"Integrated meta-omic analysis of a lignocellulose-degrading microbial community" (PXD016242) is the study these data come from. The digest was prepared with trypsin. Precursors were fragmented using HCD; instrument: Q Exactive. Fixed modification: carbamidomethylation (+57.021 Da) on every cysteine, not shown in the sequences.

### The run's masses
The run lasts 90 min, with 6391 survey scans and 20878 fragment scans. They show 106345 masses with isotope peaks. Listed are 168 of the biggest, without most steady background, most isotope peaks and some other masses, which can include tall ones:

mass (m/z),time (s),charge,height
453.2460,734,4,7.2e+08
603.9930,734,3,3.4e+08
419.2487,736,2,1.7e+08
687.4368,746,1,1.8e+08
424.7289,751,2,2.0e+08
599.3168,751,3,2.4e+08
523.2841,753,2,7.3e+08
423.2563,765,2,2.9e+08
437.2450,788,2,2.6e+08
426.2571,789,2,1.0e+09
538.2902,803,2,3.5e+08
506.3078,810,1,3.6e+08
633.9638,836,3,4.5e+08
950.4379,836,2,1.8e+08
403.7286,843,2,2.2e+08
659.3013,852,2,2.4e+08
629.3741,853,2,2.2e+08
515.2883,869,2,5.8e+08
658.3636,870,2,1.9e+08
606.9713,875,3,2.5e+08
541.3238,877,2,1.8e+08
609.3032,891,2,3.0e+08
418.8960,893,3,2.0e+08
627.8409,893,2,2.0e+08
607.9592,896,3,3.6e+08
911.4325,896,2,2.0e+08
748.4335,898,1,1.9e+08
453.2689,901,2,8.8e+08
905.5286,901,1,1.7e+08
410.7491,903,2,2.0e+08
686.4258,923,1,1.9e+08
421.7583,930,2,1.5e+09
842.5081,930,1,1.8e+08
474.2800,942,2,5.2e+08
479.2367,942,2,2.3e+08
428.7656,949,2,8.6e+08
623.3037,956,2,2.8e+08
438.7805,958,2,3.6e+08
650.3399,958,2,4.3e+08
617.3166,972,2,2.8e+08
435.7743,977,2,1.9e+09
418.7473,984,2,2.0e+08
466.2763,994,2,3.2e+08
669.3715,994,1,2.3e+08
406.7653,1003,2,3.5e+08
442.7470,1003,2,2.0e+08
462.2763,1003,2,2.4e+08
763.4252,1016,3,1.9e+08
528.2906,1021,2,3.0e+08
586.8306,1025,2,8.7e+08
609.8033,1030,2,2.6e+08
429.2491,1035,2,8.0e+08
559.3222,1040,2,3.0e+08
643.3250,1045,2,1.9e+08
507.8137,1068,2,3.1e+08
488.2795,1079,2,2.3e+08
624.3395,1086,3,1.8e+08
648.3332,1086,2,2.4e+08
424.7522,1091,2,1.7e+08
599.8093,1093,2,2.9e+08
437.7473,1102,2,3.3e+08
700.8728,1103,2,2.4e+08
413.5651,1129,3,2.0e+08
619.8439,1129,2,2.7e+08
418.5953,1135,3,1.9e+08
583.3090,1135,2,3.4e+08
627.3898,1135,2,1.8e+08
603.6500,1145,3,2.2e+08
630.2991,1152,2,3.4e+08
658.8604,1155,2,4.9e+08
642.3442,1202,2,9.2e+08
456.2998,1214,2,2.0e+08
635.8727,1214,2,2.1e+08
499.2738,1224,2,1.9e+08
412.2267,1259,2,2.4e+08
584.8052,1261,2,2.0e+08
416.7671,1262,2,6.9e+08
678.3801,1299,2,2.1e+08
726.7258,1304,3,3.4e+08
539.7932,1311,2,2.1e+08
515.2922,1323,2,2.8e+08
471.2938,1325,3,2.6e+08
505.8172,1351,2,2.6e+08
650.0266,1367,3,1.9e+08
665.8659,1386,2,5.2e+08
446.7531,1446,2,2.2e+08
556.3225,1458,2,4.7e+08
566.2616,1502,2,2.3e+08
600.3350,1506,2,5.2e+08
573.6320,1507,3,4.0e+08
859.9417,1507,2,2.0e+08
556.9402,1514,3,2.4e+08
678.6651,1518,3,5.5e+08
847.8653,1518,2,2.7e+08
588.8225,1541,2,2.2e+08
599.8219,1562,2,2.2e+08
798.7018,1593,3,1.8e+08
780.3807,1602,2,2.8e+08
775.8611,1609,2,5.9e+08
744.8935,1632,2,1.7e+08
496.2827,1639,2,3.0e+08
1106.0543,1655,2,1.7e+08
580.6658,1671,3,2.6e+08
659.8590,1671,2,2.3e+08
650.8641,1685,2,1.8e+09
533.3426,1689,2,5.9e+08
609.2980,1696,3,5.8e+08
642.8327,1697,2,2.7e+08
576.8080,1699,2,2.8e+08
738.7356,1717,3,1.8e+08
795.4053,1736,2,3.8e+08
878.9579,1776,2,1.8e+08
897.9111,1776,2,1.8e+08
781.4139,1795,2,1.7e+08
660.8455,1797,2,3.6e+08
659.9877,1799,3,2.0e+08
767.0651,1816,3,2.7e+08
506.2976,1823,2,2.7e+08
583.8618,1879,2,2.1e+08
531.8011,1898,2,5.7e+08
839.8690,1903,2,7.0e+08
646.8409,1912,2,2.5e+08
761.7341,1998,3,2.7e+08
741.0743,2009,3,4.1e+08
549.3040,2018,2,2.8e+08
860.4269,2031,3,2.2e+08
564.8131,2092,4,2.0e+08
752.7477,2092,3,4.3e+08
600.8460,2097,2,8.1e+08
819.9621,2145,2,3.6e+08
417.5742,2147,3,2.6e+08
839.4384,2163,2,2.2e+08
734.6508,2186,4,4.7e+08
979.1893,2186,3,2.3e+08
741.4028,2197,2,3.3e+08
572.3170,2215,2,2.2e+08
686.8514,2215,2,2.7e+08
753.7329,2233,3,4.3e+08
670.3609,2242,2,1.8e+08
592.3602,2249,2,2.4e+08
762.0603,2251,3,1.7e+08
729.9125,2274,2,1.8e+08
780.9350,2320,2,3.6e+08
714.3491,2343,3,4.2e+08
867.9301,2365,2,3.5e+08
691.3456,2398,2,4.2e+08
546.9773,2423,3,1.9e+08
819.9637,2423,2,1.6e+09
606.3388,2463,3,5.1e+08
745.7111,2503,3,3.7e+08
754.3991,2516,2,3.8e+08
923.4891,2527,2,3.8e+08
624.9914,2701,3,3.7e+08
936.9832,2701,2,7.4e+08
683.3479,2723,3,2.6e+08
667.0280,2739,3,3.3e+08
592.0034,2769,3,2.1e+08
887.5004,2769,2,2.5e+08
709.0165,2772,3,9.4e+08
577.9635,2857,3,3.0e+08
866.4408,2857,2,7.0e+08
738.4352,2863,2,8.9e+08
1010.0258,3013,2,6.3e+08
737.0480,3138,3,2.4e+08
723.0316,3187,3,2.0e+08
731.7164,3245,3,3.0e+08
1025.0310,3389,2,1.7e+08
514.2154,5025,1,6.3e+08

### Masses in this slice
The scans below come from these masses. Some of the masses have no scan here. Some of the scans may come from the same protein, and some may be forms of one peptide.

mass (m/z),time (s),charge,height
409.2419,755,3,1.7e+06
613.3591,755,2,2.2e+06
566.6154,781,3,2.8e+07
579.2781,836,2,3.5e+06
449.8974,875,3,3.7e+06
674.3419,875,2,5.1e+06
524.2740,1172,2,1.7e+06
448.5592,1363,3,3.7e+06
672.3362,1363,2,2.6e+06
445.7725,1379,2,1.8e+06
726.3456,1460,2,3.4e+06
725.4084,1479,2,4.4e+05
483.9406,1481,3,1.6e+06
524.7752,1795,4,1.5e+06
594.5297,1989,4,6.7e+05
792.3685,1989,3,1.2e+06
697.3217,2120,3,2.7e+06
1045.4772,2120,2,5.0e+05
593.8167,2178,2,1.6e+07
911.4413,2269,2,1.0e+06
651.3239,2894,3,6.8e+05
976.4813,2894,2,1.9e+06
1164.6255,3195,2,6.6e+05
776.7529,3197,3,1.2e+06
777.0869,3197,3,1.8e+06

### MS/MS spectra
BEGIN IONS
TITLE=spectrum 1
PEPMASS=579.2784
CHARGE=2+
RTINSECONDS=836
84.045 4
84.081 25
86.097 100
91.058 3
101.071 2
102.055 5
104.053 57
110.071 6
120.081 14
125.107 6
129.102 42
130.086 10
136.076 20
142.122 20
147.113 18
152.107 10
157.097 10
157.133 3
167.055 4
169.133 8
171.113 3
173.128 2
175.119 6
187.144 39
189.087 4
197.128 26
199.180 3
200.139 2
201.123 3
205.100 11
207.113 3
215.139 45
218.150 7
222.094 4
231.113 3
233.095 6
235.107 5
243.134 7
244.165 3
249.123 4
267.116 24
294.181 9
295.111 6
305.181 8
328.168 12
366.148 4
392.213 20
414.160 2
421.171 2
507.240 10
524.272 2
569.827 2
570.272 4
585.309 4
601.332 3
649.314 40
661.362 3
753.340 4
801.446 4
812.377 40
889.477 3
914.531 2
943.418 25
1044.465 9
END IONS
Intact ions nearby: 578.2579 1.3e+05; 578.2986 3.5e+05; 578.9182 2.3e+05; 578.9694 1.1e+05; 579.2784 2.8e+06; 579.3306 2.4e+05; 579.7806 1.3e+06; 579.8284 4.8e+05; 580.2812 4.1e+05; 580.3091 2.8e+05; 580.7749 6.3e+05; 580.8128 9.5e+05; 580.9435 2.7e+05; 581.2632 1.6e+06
Ranking:
* LTMYAADSSAK | almost certain, 99%
Ions assigned: 147.113 (y_1+), 218.150 (y_2+), 305.181 (y_3+), 392.213 (y_4+), 507.240 (y_5+), 649.314 (y_7+), 812.377 (y_8+), 943.418 (y_9+), 1044.465 (y_10+), 215.139 (b_2+), 129.102 (y_1-H2O+), 130.086 (y_1-NH3+), 200.139 (y_2-H2O+), 201.123 (y_2-NH3+), 197.128 (b_2-H2O+), 328.168 (b_3-H2O+), 187.144 (a_2+), 570.272 (precursor-H2O++), 205.100 (internal TM-CO), 207.113 (internal YA-CO), 233.095 (internal TM), 235.107 (internal YA), 267.116 (internal MY-CO), 295.111 (internal MY), 366.148 (internal MYA), 421.171 (internal YAAD), 84.081 (imm(K-NH3)), 86.097 (imm(L/I)), 104.053 (imm(M)), 136.076 (imm(Y))

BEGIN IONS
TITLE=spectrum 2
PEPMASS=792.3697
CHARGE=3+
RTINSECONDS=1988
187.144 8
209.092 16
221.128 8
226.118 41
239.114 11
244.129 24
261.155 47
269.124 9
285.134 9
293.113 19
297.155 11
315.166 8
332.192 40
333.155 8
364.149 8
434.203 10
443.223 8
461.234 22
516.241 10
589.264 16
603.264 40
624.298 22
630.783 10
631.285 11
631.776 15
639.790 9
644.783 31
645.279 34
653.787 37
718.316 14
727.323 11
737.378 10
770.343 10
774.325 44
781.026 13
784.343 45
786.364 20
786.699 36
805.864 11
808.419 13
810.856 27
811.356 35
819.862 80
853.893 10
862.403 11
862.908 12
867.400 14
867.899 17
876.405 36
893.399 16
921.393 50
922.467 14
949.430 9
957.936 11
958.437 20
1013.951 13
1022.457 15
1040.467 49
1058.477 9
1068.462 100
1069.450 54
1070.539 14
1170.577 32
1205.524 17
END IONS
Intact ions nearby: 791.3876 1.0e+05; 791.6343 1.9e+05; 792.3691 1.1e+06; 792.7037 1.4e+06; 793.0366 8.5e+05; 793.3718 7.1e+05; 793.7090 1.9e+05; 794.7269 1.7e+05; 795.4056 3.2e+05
Ranking:
* ERTEEEFFHTFNALYEANK | almost certain, 98%
Ions assigned: 261.155 (y_2+), 332.192 (y_3+), 461.234 (y_4+), 624.298 (y_5+), 737.378 (y_6+), 808.419 (y_7+), 922.467 (y_8+), 1170.577 (y_10+), 516.241 (b_4+), 645.279 (b_5+), 774.325 (b_6+), 921.393 (b_7+), 1068.462 (b_8+), 1205.524 (b_9+), 603.264 (b_9++), 653.787 (b_10++), 727.323 (b_11++), 784.343 (b_12++), 819.862 (b_13++), 876.405 (b_14++), 957.936 (b_15++), 1022.457 (b_16++), 244.129 (y_2-NH3+), 315.166 (y_3-NH3+), 443.223 (y_4-H2O+), 269.124 (b_2-NH3+), 644.783 (b_10-H2O++), 718.316 (b_11-H2O++), 810.856 (b_13-H2O++), 811.356 (b_13-NH3++), 867.400 (b_14-H2O++), 949.430 (b_15-NH3++), 1013.951 (b_16-NH3++), 893.399 (a_7+), 1040.467 (a_8+), 786.364 (precursor-H2O+++), 786.699 (precursor-NH3+++), 239.114 (internal HT), 285.134 (internal FH), 293.113 (internal YE), 333.155 (internal FNA), 364.149 (internal YEA), 434.203 (internal TFNA), 867.899 (b_14-H2O++ M+1), 958.437 (b_15++ M+1)

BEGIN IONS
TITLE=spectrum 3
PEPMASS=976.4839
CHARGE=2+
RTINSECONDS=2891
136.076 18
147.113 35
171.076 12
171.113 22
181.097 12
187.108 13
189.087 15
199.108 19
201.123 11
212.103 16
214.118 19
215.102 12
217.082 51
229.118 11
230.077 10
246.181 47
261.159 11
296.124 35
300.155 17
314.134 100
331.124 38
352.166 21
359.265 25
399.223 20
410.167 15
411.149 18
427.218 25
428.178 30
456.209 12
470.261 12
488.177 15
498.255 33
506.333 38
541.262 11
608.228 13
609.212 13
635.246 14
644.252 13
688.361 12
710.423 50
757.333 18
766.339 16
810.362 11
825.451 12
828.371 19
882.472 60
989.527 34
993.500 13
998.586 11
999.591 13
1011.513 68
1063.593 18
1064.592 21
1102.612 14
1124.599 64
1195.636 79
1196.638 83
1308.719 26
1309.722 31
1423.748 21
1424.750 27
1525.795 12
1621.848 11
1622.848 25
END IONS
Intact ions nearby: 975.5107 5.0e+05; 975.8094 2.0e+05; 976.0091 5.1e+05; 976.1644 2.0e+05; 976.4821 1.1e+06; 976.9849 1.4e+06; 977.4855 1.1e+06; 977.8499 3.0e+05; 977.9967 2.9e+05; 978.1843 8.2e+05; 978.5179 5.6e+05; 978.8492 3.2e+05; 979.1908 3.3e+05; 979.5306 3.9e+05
Ranking:
* TDNPTDLAIEGDGFFIVK | almost certain, 99%
Ions assigned: 147.113 (y_1+), 246.181 (y_2+), 359.265 (y_3+), 506.333 (y_4+), 710.423 (y_6+), 825.451 (y_7+), 882.472 (y_8+), 1011.513 (y_9+), 1124.599 (y_10+), 1195.636 (y_11+), 1308.719 (y_12+), 1423.748 (y_13+), 1621.848 (y_15+), 217.082 (b_2+), 331.124 (b_3+), 428.178 (b_4+), 644.252 (b_6+), 757.333 (b_7+), 828.371 (b_8+), 993.500 (y_9-H2O+), 410.167 (b_4-H2O+), 411.149 (b_4-NH3+), 810.362 (b_8-H2O+), 189.087 (a_2+), 171.113 (internal PT-CO), 181.097 (internal PT-H2O), 199.108 (internal PT), 201.123 (internal DL-CO), 212.103 (internal NP), 229.118 (internal DL), 230.077 (internal DN), 261.159 (internal FI), 296.124 (internal PTD-H2O), 300.155 (internal DLA), 314.134 (internal PTD), 352.166 (internal GFF), 427.218 (internal PTDL), 498.255 (internal PTDLA), 1196.638 (y_11+ M+1), 1309.722 (y_12+ M+1), 1424.750 (y_13+ M+1)

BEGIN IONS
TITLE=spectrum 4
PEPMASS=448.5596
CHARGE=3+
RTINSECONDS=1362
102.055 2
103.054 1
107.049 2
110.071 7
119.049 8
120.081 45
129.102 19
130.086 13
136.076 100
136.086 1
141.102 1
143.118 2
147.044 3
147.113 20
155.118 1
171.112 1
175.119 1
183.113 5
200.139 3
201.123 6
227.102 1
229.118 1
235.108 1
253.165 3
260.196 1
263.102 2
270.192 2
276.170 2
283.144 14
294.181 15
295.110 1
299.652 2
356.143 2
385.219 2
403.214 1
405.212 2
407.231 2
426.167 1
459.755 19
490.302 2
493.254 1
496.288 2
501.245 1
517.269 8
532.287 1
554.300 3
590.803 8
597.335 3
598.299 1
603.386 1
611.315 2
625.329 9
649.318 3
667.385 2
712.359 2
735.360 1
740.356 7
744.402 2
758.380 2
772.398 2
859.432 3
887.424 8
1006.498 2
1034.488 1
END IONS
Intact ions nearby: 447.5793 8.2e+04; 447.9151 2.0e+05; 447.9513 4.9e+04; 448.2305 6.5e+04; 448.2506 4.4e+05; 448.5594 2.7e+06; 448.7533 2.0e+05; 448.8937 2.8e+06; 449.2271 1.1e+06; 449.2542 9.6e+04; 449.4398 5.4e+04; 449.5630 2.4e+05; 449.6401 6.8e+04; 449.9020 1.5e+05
Ranking:
* YFDIRPEEFK | almost certain, 99%
Ions assigned: 147.113 (y_1+), 294.181 (y_2+), 649.318 (y_5+), 403.214 (y_6++), 459.755 (y_7++), 517.269 (y_8++), 590.803 (y_9++), 426.167 (b_3+), 129.102 (y_1-H2O+), 130.086 (y_1-NH3+), 276.170 (y_2-H2O+), 405.212 (y_3-H2O+), 283.144 (a_2+), 201.123 (internal DI-CO), 227.102 (internal PE), 229.118 (internal DI), 235.108 (internal FD-CO), 263.102 (internal FD), 270.192 (internal IR), 356.143 (internal PEE), 385.219 (internal DIR), 496.288 (internal IRPE), 532.287 (internal FDIR), 102.055 (imm(E)), 120.081 (imm(F)), 136.076 (imm(Y))

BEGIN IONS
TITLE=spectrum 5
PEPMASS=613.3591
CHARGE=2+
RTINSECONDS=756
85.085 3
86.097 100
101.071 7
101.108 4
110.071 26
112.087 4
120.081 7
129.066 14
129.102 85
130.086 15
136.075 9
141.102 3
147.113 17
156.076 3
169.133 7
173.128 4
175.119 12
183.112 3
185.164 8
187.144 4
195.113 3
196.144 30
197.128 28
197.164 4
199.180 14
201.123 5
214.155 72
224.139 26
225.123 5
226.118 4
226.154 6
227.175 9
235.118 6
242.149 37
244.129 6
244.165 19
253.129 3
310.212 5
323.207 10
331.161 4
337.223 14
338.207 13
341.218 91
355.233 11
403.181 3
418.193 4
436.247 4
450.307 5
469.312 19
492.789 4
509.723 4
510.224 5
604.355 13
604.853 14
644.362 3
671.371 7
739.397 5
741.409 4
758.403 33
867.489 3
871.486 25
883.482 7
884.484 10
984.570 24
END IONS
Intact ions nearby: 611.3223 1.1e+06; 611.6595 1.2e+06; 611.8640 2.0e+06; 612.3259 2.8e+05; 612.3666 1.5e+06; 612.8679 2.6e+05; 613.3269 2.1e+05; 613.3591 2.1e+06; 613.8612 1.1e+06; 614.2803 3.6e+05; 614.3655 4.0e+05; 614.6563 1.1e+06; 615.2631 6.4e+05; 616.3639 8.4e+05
Ranking:
* QIILSSDKPPK | highly likely, 95%
* QIIISSDKPPK | less likely, 5%
The sequence fits with Ile and with Leu.
Ions assigned, taking the likeliest candidate: 147.113 (y_1+), 244.165 (y_2+), 341.218 (y_3+), 469.312 (y_4+), 671.371 (y_6+), 758.403 (y_7+), 871.486 (y_8+), 436.247 (y_8++), 984.570 (y_9+), 492.789 (y_9++), 242.149 (b_2+), 355.233 (b_3+), 129.102 (y_1-H2O+), 130.086 (y_1-NH3+), 226.154 (y_2-H2O+), 323.207 (y_3-H2O+), 224.139 (b_2-H2O+), 225.123 (b_2-NH3+), 337.223 (b_3-H2O+), 338.207 (b_3-NH3+), 450.307 (b_4-H2O+), 739.397 (b_7-H2O+), 867.489 (b_8-H2O+), 101.071 (a_1+), 214.155 (a_2+), 604.355 (precursor-H2O++), 173.128 (internal LS-CO), 183.112 (internal LS-H2O), 195.113 (internal PP), 199.180 (internal II-CO), 201.123 (internal LS), 227.175 (internal II), 244.129 (internal DK), 331.161 (internal SDK), 403.181 (internal LSSD), 418.193 (internal SSDK), 86.097 (imm(L/I)), 101.108 (imm(K)), 604.853 (precursor-H2O++ M+1)

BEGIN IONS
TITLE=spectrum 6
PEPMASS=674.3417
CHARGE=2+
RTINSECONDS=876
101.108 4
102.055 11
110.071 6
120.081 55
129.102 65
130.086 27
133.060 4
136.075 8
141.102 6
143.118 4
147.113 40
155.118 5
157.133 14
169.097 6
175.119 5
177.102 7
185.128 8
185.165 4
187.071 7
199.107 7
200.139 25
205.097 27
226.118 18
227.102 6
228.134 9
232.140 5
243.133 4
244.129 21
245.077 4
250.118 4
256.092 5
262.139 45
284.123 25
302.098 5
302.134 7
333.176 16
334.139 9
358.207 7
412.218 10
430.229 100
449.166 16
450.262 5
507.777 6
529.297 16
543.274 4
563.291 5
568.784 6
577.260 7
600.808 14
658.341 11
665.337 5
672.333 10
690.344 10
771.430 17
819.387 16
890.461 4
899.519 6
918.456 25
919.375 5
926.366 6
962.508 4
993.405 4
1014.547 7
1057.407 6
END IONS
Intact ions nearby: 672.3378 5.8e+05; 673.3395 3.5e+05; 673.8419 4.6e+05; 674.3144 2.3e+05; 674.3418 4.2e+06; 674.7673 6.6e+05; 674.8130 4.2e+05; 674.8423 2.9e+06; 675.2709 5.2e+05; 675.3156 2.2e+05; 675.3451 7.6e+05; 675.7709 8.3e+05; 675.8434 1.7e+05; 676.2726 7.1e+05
Ranking:
* FGEDKLEVPADK | almost certain, 99%
Ions assigned: 147.113 (y_1+), 262.139 (y_2+), 333.176 (y_3+), 430.229 (y_4+), 529.297 (y_5+), 658.341 (y_6+), 771.430 (y_7+), 899.519 (y_8+), 450.262 (y_8++), 1014.547 (y_9+), 507.777 (y_9++), 600.808 (y_11++), 205.097 (b_2+), 334.139 (b_3+), 449.166 (b_4+), 577.260 (b_5+), 690.344 (b_6+), 819.387 (b_7+), 918.456 (b_8+), 129.102 (y_1-H2O+), 130.086 (y_1-NH3+), 244.129 (y_2-H2O+), 412.218 (y_4-H2O+), 563.291 (y_10-H2O++), 672.333 (b_6-H2O+), 177.102 (a_2+), 890.461 (a_8+), 665.337 (precursor-H2O++), 141.102 (internal PA-CO), 169.097 (internal PA), 187.071 (internal GE), 243.133 (internal LE), 245.077 (internal ED), 284.123 (internal PAD), 302.098 (internal GED), 101.108 (imm(K)), 102.055 (imm(E)), 120.081 (imm(F))

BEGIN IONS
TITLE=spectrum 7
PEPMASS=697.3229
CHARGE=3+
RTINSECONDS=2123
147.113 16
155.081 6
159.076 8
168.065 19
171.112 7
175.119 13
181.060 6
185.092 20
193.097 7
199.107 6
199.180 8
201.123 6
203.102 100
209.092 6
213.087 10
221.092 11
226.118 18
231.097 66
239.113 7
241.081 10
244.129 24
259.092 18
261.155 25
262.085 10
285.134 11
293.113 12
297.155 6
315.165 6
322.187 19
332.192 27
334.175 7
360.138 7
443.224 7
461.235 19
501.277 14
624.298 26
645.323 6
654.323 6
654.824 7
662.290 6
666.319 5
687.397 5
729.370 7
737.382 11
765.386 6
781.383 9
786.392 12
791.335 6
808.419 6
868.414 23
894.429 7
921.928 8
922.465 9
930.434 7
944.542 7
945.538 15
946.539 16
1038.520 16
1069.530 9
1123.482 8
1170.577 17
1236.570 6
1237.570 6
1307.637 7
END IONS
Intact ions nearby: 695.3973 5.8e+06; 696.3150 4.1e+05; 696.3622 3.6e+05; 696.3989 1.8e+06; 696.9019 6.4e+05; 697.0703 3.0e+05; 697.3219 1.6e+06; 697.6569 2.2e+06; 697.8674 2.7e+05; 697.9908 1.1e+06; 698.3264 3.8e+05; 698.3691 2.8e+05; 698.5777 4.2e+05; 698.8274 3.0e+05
Compared with scan 2, this peptide measures about 285.14 Da lighter. Recurring here: scan 2's y_2+, y_3+, y_4+, y_5+, y_6+, y_7+, y_8+ and y_10+. Shifted by that mass: scan 2's b_4+ to 231.097 (b_2+ here), b_5+ to 360.138 (b_3+ here).
Ranking:
* TEEEFFHTFNALYEANK | almost certain, 99%
Ions assigned: 147.113 (y_1+), 261.155 (y_2+), 332.192 (y_3+), 461.235 (y_4+), 624.298 (y_5+), 737.382 (y_6+), 808.419 (y_7+), 922.465 (y_8+), 1069.530 (y_9+), 1170.577 (y_10+), 1307.637 (y_11+), 654.323 (y_11++), 930.434 (y_15++), 231.097 (b_2+), 360.138 (b_3+), 244.129 (y_2-NH3+), 315.165 (y_3-NH3+), 443.224 (y_4-H2O+), 213.087 (b_2-H2O+), 203.102 (a_2+), 239.113 (internal HT), 241.081 (internal EE-H2O), 259.092 (internal EE), 285.134 (internal FH), 293.113 (internal YE), 654.824 (y_11++ M+1)

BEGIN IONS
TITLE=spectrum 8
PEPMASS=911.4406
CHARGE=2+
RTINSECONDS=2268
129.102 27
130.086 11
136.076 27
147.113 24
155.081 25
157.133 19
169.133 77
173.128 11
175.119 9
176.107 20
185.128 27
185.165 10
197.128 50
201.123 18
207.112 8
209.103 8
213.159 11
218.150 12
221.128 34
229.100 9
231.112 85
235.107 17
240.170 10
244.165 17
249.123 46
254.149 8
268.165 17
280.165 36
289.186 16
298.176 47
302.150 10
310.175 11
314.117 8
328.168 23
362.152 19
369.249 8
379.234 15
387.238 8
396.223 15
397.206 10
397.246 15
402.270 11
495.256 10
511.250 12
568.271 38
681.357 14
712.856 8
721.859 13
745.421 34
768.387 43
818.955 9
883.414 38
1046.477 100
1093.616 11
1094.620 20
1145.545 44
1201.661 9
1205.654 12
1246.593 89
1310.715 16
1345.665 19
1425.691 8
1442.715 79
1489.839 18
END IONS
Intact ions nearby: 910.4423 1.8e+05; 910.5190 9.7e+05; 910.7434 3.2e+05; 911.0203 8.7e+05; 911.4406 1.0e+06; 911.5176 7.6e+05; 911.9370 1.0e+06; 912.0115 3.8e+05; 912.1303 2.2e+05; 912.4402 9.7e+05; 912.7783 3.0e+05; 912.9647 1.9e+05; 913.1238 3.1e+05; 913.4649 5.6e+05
Ranking:
* FTMPVTVYDSLGNSYK | almost certain, 99%
Ions assigned: 147.113 (y_1+), 310.175 (y_2+), 397.206 (y_3+), 511.250 (y_4+), 568.271 (y_5+), 681.357 (y_6+), 768.387 (y_7+), 883.414 (y_8+), 1046.477 (y_9+), 1145.545 (y_10+), 1246.593 (y_11+), 1345.665 (y_12+), 1442.715 (y_13+), 721.859 (y_13++), 249.123 (b_2+), 129.102 (y_1-H2O+), 130.086 (y_1-NH3+), 712.856 (y_13-H2O++), 231.112 (b_2-H2O+), 362.152 (b_3-H2O+), 221.128 (a_2+), 169.133 (internal PV-CO), 173.128 (internal VT-CO), 197.128 (internal PV), 201.123 (internal VT), 229.100 (internal MP), 280.165 (internal PVT-H2O), 298.176 (internal PVT), 328.168 (internal MPV), 397.246 (internal PVTV), 136.076 (imm(Y))

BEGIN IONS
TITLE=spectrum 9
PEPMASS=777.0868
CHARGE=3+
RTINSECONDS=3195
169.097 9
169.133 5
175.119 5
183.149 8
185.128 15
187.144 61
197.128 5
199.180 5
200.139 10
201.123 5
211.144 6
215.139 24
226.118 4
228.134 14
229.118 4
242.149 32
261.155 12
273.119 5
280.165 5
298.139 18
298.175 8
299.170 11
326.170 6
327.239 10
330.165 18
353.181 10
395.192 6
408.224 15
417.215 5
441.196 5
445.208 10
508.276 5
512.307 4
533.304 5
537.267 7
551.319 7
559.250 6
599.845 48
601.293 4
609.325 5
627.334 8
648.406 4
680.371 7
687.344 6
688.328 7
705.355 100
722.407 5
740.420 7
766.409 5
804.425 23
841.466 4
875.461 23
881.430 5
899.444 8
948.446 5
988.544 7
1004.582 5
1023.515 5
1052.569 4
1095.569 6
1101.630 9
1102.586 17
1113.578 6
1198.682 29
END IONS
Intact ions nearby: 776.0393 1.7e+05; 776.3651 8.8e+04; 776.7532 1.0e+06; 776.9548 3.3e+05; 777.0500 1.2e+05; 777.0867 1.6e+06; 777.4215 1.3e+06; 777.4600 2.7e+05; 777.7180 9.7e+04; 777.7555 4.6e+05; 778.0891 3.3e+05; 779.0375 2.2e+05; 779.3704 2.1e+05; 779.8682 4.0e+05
Ranking:
* TIDPLSLTGNTINLAVPAEFNK isolated at M+1 | almost certain, 99%
Ions assigned: 261.155 (y_2+), 408.224 (y_3+), 537.267 (y_4+), 705.355 (y_6+), 353.181 (y_6++), 804.425 (y_7+), 875.461 (y_8+), 988.544 (y_9+), 1102.586 (y_10+), 215.139 (b_2+), 330.165 (b_3+), 627.334 (b_6+), 740.420 (b_7+), 841.466 (b_8+), 1113.578 (b_11+), 687.344 (y_6-H2O+), 688.328 (y_6-NH3+), 197.128 (b_2-H2O+), 609.325 (b_6-H2O+), 722.407 (b_7-H2O+), 1095.569 (b_11-H2O+), 187.144 (a_2+), 169.097 (internal PA), 183.149 (internal PL-CO), 185.128 (internal LA), 200.139 (internal IN-CO), 201.123 (internal LS), 211.144 (internal PL), 228.134 (internal IN), 229.118 (internal ID), 273.119 (internal TGN), 280.165 (internal PLS-H2O), 298.139 (internal PAE), 298.175 (internal PLS), 299.170 (internal NLA), 326.170 (internal IDP), 445.208 (internal PAEF), 512.307 (internal PLSLT), 559.250 (internal PAEFN)

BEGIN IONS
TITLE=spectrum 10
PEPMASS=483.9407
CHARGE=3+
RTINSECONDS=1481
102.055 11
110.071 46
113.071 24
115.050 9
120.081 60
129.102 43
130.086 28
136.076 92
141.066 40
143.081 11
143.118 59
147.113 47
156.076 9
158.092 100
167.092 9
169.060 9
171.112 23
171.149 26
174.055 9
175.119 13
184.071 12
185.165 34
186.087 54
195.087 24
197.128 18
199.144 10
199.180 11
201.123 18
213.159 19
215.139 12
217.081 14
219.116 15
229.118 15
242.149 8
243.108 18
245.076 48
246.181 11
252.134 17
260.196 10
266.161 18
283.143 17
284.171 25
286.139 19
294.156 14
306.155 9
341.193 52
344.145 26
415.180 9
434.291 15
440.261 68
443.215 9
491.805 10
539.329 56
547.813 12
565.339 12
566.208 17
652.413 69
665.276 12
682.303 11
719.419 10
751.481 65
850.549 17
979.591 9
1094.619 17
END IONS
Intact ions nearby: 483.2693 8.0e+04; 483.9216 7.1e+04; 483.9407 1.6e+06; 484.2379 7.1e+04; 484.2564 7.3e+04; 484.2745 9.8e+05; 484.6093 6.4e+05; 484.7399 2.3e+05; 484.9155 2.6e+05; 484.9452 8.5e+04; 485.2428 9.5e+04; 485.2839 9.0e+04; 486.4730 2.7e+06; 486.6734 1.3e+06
Ranking:
* NAGIDEVVLVVGHK | almost certain, 99%
Ions assigned: 147.113 (y_1+), 284.171 (y_2+), 341.193 (y_3+), 440.261 (y_4+), 539.329 (y_5+), 652.413 (y_6+), 751.481 (y_7+), 850.549 (y_8+), 979.591 (y_9+), 1094.619 (y_10+), 547.813 (y_10++), 186.087 (b_2+), 243.108 (b_3+), 129.102 (y_1-H2O+), 130.086 (y_1-NH3+), 266.161 (y_2-H2O+), 169.060 (b_2-NH3+), 682.303 (b_7-NH3+), 158.092 (a_2+), 143.118 (internal GI-CO), 167.092 (internal GH-CO), 171.112 (internal GI), 171.149 (internal VV-CO), 185.165 (internal VL-CO), 195.087 (internal GH), 199.144 (internal VV), 201.123 (internal ID-CO), 213.159 (internal VL), 217.081 (internal DE-CO), 229.118 (internal ID), 242.149 (internal AGI), 245.076 (internal DE), 286.139 (internal GID), 294.156 (internal VGH), 344.145 (internal DEV), 415.180 (internal GIDE), 443.215 (internal DEVV), 102.055 (imm(E)), 110.071 (imm(H))

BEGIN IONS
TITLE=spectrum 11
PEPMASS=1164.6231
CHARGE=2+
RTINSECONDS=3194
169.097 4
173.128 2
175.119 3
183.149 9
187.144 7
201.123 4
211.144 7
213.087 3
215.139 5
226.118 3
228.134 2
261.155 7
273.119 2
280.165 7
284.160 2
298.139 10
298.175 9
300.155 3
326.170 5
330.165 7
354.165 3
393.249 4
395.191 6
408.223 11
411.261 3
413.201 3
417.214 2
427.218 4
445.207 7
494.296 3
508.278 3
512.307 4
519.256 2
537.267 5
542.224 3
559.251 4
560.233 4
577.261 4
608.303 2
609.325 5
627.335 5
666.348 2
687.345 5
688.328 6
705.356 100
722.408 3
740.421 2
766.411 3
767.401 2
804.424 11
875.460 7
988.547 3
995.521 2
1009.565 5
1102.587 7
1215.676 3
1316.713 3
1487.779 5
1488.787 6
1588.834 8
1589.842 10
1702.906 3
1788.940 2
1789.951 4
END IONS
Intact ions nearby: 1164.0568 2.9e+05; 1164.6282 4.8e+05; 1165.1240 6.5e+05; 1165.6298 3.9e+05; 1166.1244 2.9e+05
Ranking:
* TIDPLSLTGNTINLAVPAEFNK | almost certain, 99%
Ions assigned: 261.155 (y_2+), 408.223 (y_3+), 537.267 (y_4+), 608.303 (y_5+), 705.356 (y_6+), 804.424 (y_7+), 875.460 (y_8+), 988.547 (y_9+), 1102.587 (y_10+), 1215.676 (y_11+), 1316.713 (y_12+), 1487.779 (y_14+), 1588.834 (y_15+), 1788.940 (y_17+), 215.139 (b_2+), 330.165 (b_3+), 427.218 (b_4+), 627.335 (b_6+), 740.421 (b_7+), 519.256 (y_4-H2O+), 687.345 (y_6-H2O+), 688.328 (y_6-NH3+), 609.325 (b_6-H2O+), 722.408 (b_7-H2O+), 187.144 (a_2+), 169.097 (internal PA), 173.128 (internal LS-CO), 183.149 (internal PL-CO), 201.123 (internal LS), 211.144 (internal PL), 213.087 (internal DP), 228.134 (internal IN), 273.119 (internal TGN), 280.165 (internal PLS-H2O), 298.139 (internal PAE), 298.175 (internal PLS), 326.170 (internal IDP), 411.261 (internal PLSL), 413.201 (internal DPLS), 445.207 (internal PAEF), 512.307 (internal PLSLT), 559.251 (internal PAEFN), 1488.787 (y_14+ M+1), 1589.842 (y_15+ M+1), 1789.951 (y_17+ M+1)

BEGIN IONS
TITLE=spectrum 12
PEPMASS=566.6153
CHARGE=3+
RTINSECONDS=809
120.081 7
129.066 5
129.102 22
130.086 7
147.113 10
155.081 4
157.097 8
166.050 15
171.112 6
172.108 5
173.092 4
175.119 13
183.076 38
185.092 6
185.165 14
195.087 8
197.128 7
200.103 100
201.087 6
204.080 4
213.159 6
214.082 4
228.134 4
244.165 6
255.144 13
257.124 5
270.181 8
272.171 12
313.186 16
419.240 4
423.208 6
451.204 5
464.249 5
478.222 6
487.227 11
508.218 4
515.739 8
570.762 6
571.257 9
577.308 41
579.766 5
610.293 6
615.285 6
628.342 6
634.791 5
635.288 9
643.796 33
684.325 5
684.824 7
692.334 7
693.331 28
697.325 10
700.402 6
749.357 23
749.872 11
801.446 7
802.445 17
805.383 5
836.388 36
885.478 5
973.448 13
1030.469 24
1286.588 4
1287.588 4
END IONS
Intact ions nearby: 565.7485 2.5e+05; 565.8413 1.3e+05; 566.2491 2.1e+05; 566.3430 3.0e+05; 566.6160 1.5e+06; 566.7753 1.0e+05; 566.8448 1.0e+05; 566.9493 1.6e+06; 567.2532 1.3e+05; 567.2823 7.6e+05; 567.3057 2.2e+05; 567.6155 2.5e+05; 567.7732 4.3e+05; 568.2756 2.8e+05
Ranking: no reliable match

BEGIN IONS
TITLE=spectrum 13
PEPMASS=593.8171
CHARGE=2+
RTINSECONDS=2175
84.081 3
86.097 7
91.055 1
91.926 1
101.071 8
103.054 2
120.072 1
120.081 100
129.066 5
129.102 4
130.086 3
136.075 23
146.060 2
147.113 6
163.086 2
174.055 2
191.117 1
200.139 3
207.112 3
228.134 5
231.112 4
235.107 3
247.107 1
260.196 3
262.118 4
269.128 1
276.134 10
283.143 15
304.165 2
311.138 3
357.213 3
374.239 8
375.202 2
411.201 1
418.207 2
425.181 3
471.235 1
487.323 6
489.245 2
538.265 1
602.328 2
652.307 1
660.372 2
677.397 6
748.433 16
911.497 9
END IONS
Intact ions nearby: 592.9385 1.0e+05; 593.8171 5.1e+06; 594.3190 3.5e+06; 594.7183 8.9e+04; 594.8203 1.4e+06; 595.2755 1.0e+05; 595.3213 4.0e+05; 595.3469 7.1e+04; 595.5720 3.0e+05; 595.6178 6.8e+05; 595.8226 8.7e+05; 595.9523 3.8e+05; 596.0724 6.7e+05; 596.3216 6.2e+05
Ranking:
* GAFYVFVDIR | about even, 40%
* something else | about even, 60%
Ions assigned: 748.433 (y_6+), 911.497 (y_7+), 129.066 (b_2+), 276.134 (b_3+), 538.265 (b_5+), 101.071 (a_2+), 283.143 (internal FY-CO), 311.138 (internal FY), 86.097 (imm(L/I)), 120.081 (imm(F)), 136.075 (imm(Y))

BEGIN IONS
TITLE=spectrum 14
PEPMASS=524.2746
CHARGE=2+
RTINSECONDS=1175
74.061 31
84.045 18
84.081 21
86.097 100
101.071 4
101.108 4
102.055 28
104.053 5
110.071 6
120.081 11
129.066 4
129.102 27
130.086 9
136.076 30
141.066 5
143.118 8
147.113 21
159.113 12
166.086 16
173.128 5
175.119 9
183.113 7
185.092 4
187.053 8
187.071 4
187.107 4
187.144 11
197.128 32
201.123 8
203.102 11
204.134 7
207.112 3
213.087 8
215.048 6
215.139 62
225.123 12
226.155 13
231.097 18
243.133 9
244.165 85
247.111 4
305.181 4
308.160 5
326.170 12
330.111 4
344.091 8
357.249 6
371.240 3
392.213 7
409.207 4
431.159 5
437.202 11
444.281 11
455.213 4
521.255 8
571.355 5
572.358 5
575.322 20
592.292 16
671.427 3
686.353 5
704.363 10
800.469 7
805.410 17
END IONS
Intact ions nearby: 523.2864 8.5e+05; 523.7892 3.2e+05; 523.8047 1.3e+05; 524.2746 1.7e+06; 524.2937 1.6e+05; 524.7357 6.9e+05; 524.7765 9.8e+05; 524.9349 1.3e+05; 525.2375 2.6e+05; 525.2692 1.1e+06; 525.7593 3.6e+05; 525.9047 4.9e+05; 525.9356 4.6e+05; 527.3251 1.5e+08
Ranking:
* ELTEMSLPK | almost certain, 99%
Ions assigned: 147.113 (y_1+), 244.165 (y_2+), 357.249 (y_3+), 444.281 (y_4+), 575.322 (y_5+), 704.363 (y_6+), 805.410 (y_7+), 243.133 (b_2+), 129.102 (y_1-H2O+), 130.086 (y_1-NH3+), 226.155 (y_2-H2O+), 686.353 (y_6-H2O+), 225.123 (b_2-H2O+), 326.170 (b_3-H2O+), 455.213 (b_4-H2O+), 102.055 (a_1+), 215.139 (a_2+), 173.128 (internal SL-CO), 183.113 (internal SL-H2O), 201.123 (internal SL), 203.102 (internal TE-CO), 213.087 (internal TE-H2O), 231.097 (internal TE), 74.061 (imm(T)), 84.045 (imm(E-H2O)), 84.081 (imm(K-NH3)), 86.097 (imm(L/I)), 101.108 (imm(K)), 104.053 (imm(M))

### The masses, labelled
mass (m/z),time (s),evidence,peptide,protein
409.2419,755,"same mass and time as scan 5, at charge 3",QIILSSDKPPK,dnaA
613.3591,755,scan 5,QIILSSDKPPK,dnaA
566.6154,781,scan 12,unlabelled,-
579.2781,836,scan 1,LTMYAADSSAK,Flagellar hook protein FlgE (A3DCN3)
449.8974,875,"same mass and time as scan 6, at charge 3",FGEDKLEVPADK,msmX
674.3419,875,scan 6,FGEDKLEVPADK,msmX
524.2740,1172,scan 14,ELTEMSLPK,dnaA
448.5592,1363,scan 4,YFDIRPEEFK,dnaA
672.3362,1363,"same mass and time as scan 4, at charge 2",YFDIRPEEFK,dnaA
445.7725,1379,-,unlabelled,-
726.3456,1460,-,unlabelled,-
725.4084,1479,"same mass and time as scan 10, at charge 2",NAGIDEVVLVVGHK,glmU
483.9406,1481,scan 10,NAGIDEVVLVVGHK,glmU
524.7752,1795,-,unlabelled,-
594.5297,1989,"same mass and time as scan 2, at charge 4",ERTEEEFFHTFNALYEANK,dnaA
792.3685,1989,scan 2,ERTEEEFFHTFNALYEANK,dnaA
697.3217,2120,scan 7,TEEEFFHTFNALYEANK,dnaA
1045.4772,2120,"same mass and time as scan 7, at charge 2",TEEEFFHTFNALYEANK,dnaA
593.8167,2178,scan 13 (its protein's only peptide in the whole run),GAFYVFVDIR (only a guess),"Aminotransferase (I4BXL6), if the peptide is right (rests on one peptide)"
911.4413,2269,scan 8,FTMPVTVYDSLGNSYK,Flagellar hook protein FlgE (A3DCN3)
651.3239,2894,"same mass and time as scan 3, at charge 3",TDNPTDLAIEGDGFFIVK,Flagellar hook protein FlgE (A3DCN3)
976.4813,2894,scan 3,TDNPTDLAIEGDGFFIVK,Flagellar hook protein FlgE (A3DCN3)
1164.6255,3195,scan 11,TIDPLSLTGNTINLAVPAEFNK,dnaA
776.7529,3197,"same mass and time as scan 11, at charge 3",TIDPLSLTGNTINLAVPAEFNK,dnaA
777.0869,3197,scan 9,TIDPLSLTGNTINLAVPAEFNK isolated at M+1,dnaA

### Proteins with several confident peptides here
- Scans 1, 3 and 8: 3 peptides of Flagellar hook protein FlgE (Cthe_0474, A3DCN3, Acetivibrio thermocellus). These scans cover residues 90-107, 211-226 and 302-312 of its 440 residues.
- Scans 2, 4, 5, 7, 9, 11 and 14: 6 peptides of Chromosomal replication initiator protein DnaA (dnaA, A3DHZ4, Acetivibrio thermocellus). These scans cover residues 31-52, 219-248, 361-370 and 391-399 of its 443 residues.